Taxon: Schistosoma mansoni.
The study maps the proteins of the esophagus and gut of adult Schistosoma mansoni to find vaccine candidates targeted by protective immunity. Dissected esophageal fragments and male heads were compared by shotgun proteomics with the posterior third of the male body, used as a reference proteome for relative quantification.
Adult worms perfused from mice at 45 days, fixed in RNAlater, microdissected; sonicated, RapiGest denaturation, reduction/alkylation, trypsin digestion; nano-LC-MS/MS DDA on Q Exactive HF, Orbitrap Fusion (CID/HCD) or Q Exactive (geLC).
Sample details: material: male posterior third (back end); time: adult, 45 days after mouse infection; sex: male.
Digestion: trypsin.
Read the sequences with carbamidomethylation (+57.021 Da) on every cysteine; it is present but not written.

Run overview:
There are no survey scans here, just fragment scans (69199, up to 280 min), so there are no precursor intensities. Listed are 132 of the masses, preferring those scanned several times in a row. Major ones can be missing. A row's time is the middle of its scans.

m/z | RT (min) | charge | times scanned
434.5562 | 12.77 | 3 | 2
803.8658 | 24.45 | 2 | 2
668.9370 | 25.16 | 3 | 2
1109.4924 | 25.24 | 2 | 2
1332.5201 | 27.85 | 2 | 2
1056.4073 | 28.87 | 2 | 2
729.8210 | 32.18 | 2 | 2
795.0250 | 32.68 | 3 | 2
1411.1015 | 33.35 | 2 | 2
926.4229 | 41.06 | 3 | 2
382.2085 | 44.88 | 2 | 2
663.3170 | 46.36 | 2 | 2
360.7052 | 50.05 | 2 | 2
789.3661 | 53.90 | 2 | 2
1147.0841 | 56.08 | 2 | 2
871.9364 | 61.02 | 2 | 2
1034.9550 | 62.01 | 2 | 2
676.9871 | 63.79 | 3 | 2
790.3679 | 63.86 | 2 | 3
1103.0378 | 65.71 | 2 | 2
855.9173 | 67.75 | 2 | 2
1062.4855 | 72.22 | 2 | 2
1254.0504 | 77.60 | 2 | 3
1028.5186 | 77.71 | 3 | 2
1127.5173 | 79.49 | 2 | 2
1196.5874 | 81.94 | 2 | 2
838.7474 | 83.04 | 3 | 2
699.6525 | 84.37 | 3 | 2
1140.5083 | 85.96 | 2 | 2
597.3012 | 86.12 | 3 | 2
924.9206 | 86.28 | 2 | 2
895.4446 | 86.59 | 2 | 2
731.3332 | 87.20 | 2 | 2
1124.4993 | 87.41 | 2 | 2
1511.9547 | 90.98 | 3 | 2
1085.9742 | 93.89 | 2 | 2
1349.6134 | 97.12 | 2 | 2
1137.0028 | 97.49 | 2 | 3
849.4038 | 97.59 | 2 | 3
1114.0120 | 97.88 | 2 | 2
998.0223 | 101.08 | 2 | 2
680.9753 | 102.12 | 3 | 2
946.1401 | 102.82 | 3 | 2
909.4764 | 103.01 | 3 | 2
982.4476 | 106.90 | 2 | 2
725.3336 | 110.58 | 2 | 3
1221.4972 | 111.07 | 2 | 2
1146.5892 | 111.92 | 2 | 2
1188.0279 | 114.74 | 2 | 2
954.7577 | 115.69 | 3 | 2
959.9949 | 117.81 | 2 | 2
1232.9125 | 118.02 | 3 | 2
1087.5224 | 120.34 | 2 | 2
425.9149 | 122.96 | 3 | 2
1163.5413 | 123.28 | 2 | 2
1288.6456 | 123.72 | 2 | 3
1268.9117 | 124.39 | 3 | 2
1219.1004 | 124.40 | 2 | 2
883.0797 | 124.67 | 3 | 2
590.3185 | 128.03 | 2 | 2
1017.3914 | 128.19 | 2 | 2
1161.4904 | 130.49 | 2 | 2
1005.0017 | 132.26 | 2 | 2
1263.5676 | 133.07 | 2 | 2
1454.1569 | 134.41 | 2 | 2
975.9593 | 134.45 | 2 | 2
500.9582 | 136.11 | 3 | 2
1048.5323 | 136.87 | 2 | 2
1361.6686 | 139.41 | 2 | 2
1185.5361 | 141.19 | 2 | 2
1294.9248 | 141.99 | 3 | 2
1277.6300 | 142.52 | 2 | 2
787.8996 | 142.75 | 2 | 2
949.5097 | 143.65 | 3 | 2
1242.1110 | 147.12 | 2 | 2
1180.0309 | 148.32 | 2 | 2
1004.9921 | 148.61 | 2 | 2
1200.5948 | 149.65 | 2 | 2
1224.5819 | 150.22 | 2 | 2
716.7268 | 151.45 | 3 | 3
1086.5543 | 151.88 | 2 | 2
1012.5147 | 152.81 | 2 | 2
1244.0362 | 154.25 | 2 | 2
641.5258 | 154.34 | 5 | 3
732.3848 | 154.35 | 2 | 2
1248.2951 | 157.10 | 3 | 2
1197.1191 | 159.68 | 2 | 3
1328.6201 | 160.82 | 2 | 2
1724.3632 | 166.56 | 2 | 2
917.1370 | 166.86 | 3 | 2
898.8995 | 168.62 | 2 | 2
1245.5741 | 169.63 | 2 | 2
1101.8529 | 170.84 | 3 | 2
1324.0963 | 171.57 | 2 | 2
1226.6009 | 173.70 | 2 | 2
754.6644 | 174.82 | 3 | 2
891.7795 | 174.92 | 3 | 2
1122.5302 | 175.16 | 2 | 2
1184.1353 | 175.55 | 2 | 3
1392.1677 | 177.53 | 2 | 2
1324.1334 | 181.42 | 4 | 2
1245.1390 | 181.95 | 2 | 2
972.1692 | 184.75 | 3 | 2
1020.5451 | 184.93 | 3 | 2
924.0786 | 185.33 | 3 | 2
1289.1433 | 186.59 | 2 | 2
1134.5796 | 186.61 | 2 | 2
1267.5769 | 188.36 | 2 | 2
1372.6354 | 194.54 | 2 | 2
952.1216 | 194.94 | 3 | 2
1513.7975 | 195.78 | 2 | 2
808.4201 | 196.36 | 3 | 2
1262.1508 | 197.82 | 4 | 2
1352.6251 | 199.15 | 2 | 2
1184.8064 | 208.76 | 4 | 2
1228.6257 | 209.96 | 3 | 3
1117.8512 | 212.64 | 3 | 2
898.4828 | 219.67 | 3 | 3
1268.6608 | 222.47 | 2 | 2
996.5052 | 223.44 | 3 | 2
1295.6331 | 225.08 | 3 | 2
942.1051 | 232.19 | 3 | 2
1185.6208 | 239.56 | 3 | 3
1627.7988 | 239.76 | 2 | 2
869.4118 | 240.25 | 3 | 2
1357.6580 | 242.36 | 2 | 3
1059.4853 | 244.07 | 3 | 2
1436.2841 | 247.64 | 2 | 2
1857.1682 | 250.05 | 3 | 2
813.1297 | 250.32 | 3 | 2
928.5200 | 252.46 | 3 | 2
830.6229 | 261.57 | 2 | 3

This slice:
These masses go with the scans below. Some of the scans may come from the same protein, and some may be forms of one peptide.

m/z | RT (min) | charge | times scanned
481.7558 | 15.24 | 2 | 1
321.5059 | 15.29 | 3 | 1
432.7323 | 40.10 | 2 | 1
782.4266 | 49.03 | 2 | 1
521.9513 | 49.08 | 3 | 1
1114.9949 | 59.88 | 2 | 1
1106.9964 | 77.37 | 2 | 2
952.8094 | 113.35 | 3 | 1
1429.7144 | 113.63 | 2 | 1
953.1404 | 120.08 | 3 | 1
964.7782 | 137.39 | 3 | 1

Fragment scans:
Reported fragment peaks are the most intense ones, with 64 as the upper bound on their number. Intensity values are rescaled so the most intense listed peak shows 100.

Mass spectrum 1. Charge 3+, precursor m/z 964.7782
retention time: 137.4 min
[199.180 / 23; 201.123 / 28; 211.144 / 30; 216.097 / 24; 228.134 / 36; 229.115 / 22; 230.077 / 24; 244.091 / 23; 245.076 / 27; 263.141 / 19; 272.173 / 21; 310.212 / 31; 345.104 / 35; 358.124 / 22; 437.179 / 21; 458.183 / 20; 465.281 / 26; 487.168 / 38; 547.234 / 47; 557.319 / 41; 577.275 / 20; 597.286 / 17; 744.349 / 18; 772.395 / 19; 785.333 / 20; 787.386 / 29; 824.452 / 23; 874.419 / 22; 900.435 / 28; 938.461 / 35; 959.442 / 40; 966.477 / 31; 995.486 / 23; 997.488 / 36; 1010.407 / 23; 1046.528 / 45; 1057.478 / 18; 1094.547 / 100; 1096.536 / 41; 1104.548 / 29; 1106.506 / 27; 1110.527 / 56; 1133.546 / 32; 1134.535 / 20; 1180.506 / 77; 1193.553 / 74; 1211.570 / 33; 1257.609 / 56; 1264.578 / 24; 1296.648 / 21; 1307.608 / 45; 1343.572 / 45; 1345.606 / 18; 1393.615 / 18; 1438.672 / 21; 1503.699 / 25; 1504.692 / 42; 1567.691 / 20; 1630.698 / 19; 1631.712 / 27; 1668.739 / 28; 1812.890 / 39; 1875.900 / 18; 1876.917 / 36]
Best hit: AM(ox)SHFETNSVSSNNIYPPPMDWVPR (prob. 90%)
Protein: Uncharacterized protein (A0A3Q0KRF9)
Annotated peaks:
- y2, 272.173
- y4, 557.319
- y7, 900.435
- y8, 997.488
- y9, 1094.547
- y10, 1257.609

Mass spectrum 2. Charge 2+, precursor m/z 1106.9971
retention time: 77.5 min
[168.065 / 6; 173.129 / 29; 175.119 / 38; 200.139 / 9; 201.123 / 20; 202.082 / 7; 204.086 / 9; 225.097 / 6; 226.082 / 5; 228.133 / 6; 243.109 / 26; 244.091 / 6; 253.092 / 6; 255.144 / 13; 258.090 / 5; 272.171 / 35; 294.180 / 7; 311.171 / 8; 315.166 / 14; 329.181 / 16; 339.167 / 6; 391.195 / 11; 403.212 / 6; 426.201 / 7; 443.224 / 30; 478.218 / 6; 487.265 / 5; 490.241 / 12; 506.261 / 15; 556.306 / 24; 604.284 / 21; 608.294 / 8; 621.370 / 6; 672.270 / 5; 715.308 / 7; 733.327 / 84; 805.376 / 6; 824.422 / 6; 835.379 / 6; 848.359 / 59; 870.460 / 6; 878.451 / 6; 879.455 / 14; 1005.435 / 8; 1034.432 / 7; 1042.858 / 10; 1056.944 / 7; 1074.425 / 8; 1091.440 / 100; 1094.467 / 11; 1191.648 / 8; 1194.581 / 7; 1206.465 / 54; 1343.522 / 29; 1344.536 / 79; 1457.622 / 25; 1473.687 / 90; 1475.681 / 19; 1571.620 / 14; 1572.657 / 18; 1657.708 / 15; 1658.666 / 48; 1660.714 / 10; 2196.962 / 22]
Best hit: SLQNLSNLHDGADDENSMPR (prob. 99%)
Protein: Uncharacterized protein (A0A3Q0KRF9)
Annotated peaks:
- a2, 173.129
- y1, 175.119
- int NL-28, 200.139
- b2, 201.123
- int SN, 202.082
- int HD-28, 225.097
- int EN-18, 226.082
- int NL, 228.133
- int QN, 243.109
- int EN, 244.091
- int HD, 253.092
- y2-17, 255.144
- y2, 272.171
- b3-18, 311.171
- int NLS, 315.166
- b3, 329.181
- y3, 403.212
- b4-17, 426.201
- b4, 443.224
- y4, 490.241
- b5, 556.306
- y5, 604.284
- y12^2, 672.270
- y6-18, 715.308
- y6, 733.327
- y7, 848.359
- b8, 870.460
- y9, 1034.432
- y10-17, 1074.425
- y10, 1091.440
- y11, 1206.465
- y12, 1343.522
- y15, 1657.708

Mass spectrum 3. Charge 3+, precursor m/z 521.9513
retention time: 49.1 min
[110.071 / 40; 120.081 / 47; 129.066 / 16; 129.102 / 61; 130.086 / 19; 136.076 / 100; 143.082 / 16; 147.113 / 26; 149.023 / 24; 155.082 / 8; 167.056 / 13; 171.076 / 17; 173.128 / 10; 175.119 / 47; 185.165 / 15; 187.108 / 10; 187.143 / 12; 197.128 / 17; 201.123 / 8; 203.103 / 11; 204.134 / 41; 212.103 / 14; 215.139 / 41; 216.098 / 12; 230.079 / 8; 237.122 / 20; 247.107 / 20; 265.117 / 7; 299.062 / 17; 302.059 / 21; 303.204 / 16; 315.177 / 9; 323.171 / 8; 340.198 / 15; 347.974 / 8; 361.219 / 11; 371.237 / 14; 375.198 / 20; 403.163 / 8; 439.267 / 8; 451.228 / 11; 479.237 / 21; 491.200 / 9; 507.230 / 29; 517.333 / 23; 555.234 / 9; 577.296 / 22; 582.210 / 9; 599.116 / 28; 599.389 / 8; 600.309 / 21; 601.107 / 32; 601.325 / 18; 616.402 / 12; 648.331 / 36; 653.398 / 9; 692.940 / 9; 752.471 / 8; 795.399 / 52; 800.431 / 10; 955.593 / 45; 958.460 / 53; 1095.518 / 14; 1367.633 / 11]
Best hit: NTYTEPNKVTLVGK (prob. 99%)
Protein: Uncharacterized protein (A0A3Q0KRF9)
Annotated peaks:
- y1-18, 129.102
- y1-17, 130.086
- Imm-Y, 136.076
- y1, 147.113
- y2-17, 187.108
- y2, 204.134
- b2, 216.098
- y3, 303.204
- int PNK, 340.198
- int PNKV, 439.267
- y5, 517.333
- y6, 616.402
- int PNKVTL, 653.398
- y9, 955.593

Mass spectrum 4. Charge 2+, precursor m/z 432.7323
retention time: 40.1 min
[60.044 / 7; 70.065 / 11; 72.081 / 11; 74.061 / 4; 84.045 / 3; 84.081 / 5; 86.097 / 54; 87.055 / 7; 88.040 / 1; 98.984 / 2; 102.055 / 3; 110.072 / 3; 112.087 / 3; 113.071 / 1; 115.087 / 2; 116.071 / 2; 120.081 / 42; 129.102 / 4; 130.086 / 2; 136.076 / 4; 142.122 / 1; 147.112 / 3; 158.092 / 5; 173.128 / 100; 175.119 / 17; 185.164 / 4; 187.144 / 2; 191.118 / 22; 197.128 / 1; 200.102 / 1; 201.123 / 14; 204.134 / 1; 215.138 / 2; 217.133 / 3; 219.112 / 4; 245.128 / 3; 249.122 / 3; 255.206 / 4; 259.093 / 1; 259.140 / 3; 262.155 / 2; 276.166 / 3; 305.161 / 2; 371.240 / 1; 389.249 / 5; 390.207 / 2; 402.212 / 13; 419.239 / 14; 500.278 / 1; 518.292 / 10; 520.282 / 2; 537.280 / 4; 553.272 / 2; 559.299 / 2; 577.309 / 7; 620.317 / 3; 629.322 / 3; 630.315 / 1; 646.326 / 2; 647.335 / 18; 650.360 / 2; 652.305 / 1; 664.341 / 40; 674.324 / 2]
Best hit: SLSGTPFR (prob. 99%)
Protein: Uncharacterized protein (A0A3Q0KRF9)
Annotated peaks:
- a1, 60.044
- Imm-P, 70.065
- Imm-T, 74.061
- Imm-L/I, 86.097
- Imm-R-17, 112.087
- Imm-F, 120.081
- y1-17, 158.092
- a2, 173.128
- y1, 175.119
- b2, 201.123
- int PF-28, 217.133
- int PF, 245.128
- y2-17, 305.161
- y3-17, 402.212
- y3, 419.239
- y4, 520.282
- y5-18, 559.299
- y5, 577.309
- y6-18, 646.326
- y6, 664.341

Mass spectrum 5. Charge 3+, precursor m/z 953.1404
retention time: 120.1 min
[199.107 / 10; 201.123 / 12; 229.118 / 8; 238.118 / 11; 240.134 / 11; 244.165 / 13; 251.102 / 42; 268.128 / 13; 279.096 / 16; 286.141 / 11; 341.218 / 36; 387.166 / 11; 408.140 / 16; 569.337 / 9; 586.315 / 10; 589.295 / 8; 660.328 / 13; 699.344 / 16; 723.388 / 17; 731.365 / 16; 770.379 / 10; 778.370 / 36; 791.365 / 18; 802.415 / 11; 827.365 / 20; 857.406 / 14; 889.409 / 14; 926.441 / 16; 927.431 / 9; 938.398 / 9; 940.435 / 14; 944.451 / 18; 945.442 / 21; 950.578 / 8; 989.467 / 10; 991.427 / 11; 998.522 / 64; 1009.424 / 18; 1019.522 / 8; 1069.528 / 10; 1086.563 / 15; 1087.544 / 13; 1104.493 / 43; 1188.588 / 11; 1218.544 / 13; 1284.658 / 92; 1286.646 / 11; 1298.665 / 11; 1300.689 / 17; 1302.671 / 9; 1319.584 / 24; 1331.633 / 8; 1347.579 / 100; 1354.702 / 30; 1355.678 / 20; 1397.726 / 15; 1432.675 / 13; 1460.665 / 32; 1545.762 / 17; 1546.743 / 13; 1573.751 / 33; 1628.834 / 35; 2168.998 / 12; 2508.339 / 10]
Best hit: DYEINRPTN(deam)NEILPTSYLHASSPPK (prob. 95%)
Protein: Uncharacterized protein (A0A3Q0KRF9)
Annotated peaks:
- int PT, 199.107
- y2, 244.165
- a2, 251.102
- int PTS-18, 268.128
- b2, 279.096
- int PTS, 286.141
- y3, 341.218
- b3, 408.140
- y6, 586.315
- int PTSYLH, 699.344
- b13-18^2, 778.370
- b6, 791.365
- b8, 989.467
- y10-17, 1069.528
- y10, 1086.563
- b9, 1104.493
- b10, 1218.544
- y12, 1284.658
- a11, 1319.584
- b11, 1347.579
- y13, 1397.726
- a12, 1432.675
- b12, 1460.665
- a13, 1545.762
- b13, 1573.751

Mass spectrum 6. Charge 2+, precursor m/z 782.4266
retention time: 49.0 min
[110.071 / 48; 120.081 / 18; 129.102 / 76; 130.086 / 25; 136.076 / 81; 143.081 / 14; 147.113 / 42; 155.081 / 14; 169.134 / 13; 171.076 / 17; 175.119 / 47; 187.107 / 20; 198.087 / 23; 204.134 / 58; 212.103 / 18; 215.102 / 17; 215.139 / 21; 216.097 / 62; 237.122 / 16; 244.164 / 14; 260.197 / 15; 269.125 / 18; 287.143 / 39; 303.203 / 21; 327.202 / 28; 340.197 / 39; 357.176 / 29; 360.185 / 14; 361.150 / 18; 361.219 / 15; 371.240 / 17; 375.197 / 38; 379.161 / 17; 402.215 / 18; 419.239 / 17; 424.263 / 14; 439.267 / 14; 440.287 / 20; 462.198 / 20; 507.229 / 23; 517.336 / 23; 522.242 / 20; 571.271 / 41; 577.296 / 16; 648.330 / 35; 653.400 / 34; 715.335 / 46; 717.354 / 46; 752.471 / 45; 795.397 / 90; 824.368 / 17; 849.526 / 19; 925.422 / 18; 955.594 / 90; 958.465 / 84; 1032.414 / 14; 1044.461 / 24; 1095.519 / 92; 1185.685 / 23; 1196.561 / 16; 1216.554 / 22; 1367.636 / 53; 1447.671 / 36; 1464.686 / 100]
The same neutral mass as scan 3, at another charge and at about the same time. Recurring here: scan 3's b2, y1, y2, y3, y5 and y9.
Best hit: NTYTEPNKVTLVGK (prob. 90%)
Protein: Uncharacterized protein (A0A3Q0KRF9)
Annotated peaks:
- y1-18, 129.102
- y1-17, 130.086
- Imm-Y, 136.076
- y1, 147.113
- y2-17, 187.107
- b2-18, 198.087
- y2, 204.134
- b2, 216.097
- y3, 303.203
- int PNK, 340.197
- b3-18, 361.150
- b3, 379.161
- int PNKV, 439.267
- b4-18, 462.198
- y5, 517.336
- int PNKVTL, 653.400
- y9, 955.594
- y11, 1185.685

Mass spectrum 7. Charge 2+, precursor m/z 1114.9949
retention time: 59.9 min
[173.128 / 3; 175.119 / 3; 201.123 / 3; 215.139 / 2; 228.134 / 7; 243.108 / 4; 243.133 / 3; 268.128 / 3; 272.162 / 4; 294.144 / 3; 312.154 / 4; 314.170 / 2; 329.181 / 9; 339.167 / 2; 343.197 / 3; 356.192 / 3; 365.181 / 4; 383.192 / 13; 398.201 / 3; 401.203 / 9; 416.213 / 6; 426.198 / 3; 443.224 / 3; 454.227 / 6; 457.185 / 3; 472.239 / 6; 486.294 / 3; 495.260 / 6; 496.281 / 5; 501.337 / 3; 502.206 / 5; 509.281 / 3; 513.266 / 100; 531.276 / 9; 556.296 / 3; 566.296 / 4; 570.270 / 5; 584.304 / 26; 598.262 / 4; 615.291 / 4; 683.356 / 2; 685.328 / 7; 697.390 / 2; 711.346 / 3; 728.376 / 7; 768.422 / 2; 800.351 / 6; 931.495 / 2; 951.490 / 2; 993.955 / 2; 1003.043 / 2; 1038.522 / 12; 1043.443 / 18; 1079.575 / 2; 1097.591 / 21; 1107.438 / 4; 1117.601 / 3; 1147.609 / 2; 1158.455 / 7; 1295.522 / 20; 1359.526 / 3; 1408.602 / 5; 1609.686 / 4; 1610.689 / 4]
Relative to scan 2, the neutral mass is about 16.00 Da heavier. The peaks in common include that scan's b2, b3, b4 and y1. Shifted by that mass: that scan's y10 to 1107.438, y12 to 1359.526.
Best hit: SLQNLSNLHDGADDENSM(ox)PR (prob. 90%)
Protein: Uncharacterized protein (A0A3Q0KRF9)
Annotated peaks:
- a2, 173.128
- y1, 175.119
- b2, 201.123
- b3-17, 312.154
- b3, 329.181
- b4-17, 426.198
- b4, 443.224
- y6-64, 685.328
- y7-64, 800.351
- y10-64, 1043.443
- y10, 1107.438
- y12-64, 1295.522
- y12, 1359.526
- y13-64, 1408.602
- y15-64, 1609.686
- y15-64 iso1, 1610.689

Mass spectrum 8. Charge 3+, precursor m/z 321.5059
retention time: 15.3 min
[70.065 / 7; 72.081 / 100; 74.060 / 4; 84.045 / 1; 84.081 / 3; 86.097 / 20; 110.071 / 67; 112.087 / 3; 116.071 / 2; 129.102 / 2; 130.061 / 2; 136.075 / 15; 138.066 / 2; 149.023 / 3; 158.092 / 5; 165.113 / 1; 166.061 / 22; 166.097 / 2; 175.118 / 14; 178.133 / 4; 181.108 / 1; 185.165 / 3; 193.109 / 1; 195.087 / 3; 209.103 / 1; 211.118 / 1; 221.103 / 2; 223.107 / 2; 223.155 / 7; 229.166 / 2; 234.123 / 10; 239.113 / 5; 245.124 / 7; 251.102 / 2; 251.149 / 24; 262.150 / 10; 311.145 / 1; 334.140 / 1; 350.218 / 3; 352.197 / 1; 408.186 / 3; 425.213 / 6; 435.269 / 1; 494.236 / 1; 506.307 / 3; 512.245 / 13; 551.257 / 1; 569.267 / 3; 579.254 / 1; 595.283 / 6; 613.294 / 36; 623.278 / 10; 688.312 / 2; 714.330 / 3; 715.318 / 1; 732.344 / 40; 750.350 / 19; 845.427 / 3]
Best hit: VIHTSYSR (prob. 99%)
Protein: Uncharacterized protein (A0A3Q0KRF9)
Annotated peaks:
- Imm-V, 72.081
- Imm-T, 74.060
- Imm-L/I, 86.097
- Imm-H, 110.071
- Imm-R-17, 112.087
- Imm-Y, 136.075
- y1-17, 158.092
- y1, 175.118
- a2, 185.165
- int HT-28, 211.118
- int HT-18, 221.103
- int SY-28, 223.107
- int IH-28, 223.155
- int HT, 239.113
- y2-17, 245.124
- int SY, 251.102
- int IH, 251.149
- y2, 262.150
- b3, 350.218
- int IHT, 352.197
- y3-17, 408.186
- y3, 425.213
- y4-18, 494.236
- y4, 512.245
- y5-18, 595.283
- y5, 613.294
- y6-18, 732.344
- y6, 750.350
- y7-18, 845.427

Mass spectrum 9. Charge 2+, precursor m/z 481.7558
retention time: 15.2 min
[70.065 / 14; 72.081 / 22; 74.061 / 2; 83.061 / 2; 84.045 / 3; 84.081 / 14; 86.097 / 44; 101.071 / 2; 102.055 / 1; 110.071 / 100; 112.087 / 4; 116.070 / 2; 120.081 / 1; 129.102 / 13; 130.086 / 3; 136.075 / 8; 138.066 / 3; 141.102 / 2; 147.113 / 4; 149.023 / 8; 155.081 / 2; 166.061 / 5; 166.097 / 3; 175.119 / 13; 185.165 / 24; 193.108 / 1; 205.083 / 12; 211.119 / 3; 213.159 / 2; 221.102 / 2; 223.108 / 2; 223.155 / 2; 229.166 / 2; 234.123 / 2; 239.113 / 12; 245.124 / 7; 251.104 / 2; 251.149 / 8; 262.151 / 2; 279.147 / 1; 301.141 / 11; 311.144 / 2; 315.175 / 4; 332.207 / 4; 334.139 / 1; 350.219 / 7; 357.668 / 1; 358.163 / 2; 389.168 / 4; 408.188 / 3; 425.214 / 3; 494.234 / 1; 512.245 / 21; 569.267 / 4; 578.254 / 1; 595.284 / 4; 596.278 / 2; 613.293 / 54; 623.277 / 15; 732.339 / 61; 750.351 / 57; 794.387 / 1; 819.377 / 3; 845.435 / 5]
Same neutral mass as scan 8, in a different charge state and at about the same time. Shared peaks include that scan's b3, y1, y2, y3, y4, y5 and y6.
Best hit: VIHTSYSR (prob. 99%)
Protein: Uncharacterized protein (A0A3Q0KRF9)
Annotated peaks:
- Imm-V, 72.081
- Imm-T, 74.061
- Imm-L/I, 86.097
- Imm-H, 110.071
- Imm-R-17, 112.087
- Imm-Y, 136.075
- y1, 175.119
- a2, 185.165
- int HT-28, 211.119
- b2, 213.159
- int HT-18, 221.102
- int SY-28, 223.108
- int IH-28, 223.155
- int HT, 239.113
- y2-17, 245.124
- int SY, 251.104
- int IH, 251.149
- y2, 262.151
- b3-18, 332.207
- b3, 350.219
- y3-17, 408.188
- y3, 425.214
- y4-18, 494.234
- y4, 512.245
- y5-18, 595.284
- y5, 613.293
- y6-18, 732.339
- y6, 750.351

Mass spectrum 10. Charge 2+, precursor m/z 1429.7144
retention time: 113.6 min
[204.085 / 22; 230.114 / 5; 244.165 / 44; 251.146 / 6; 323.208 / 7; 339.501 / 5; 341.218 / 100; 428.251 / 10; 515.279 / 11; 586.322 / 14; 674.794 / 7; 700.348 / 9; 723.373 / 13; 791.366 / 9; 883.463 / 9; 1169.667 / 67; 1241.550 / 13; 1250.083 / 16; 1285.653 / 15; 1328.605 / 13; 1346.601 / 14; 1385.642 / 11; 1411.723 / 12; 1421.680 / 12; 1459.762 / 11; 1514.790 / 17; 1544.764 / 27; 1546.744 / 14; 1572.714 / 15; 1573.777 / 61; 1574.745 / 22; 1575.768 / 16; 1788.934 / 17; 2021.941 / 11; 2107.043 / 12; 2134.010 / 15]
Best hit: DYEINRPTNNEILPTSYLHASSPPK isolated at M+2 (prob. 90%)
Protein: Uncharacterized protein (A0A3Q0KRF9)
Annotated peaks:
- y2, 244.165
- y3-18, 323.208
- y3, 341.218
- y4, 428.251
- y5, 515.279
- y6, 586.322
- y7, 723.373
- b6, 791.366
- b22-17^2, 1250.083
- b11-18, 1328.605
- b11, 1346.601
- b18, 2134.010

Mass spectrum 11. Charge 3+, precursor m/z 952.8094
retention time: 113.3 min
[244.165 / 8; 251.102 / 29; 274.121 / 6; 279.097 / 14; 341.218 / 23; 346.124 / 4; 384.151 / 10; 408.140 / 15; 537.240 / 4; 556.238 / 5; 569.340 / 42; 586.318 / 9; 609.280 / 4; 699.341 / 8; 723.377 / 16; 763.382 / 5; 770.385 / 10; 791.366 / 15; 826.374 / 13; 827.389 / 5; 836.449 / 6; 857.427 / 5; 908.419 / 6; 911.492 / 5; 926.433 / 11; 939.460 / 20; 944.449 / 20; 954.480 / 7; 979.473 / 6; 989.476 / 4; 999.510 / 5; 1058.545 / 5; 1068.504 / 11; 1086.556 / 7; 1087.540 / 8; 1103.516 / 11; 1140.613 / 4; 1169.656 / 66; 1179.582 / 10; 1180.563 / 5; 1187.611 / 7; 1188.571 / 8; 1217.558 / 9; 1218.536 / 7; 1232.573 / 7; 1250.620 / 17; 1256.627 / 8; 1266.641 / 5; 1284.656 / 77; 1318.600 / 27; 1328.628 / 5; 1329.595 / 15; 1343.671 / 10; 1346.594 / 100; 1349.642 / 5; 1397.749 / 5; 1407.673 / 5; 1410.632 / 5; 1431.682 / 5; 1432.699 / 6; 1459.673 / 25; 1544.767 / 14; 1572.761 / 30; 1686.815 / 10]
Relative to scan 5, this peptide measures about 0.99 Da lighter. Shared peaks include that scan's b6, b8, y2, y3, y6, y10, y12 and y13. Moved by the same mass: that scan's b9 to 1103.516, b10 to 1217.558, b11 to 1346.594, b12 to 1459.673, b13 to 1572.761.
Best hit: DYEINRPTNNEILPTSYLHASSPPK (prob. 99%)
Protein: Uncharacterized protein (A0A3Q0KRF9)
Annotated peaks:
- y2, 244.165
- a2, 251.102
- b2, 279.097
- y3, 341.218
- b3, 408.140
- int PTNNE, 556.238
- y6, 586.318
- b10^2, 609.280
- int PTSYLH, 699.341
- y7, 723.377
- b6, 791.366
- b8, 989.476
- y10, 1086.556
- b9, 1103.516
- y11, 1187.611
- b10, 1217.558
- y12-18, 1266.641
- y12, 1284.656
- a11, 1318.600
- b11, 1346.594
- y13, 1397.749
- a12, 1431.682
- b12, 1459.673
- a13, 1544.767
- b13, 1572.761

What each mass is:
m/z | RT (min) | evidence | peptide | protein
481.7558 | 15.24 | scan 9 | VIHTSYSR | Uncharacterized protein (A0A3Q0KRF9)
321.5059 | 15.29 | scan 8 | VIHTSYSR | Uncharacterized protein (A0A3Q0KRF9)
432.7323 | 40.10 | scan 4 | SLSGTPFR | Uncharacterized protein (A0A3Q0KRF9)
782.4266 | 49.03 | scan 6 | NTYTEPNKVTLVGK | Uncharacterized protein (A0A3Q0KRF9)
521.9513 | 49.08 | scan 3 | NTYTEPNKVTLVGK | Uncharacterized protein (A0A3Q0KRF9)
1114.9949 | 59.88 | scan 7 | SLQNLSNLHDGADDENSM(ox)PR | Uncharacterized protein (A0A3Q0KRF9)
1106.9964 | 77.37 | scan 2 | SLQNLSNLHDGADDENSMPR | Uncharacterized protein (A0A3Q0KRF9)
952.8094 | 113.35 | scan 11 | DYEINRPTNNEILPTSYLHASSPPK | Uncharacterized protein (A0A3Q0KRF9)
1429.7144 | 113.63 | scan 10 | DYEINRPTNNEILPTSYLHASSPPK isolated at M+2 | Uncharacterized protein (A0A3Q0KRF9)
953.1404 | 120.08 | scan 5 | DYEINRPTN(deam)NEILPTSYLHASSPPK | Uncharacterized protein (A0A3Q0KRF9)
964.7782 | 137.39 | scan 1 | AM(ox)SHFETNSVSSNNIYPPPMDWVPR | Uncharacterized protein (A0A3Q0KRF9)

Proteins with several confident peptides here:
- Scans 1, 2, 3, 4, 5, 6, 7, 8, 9, 10 and 11: 6 peptides of Uncharacterized protein (A0A3Q0KRF9). These scans cover residues 33-57, 60-67, 101-114, 161-185 and 201-228 of its 408 residues.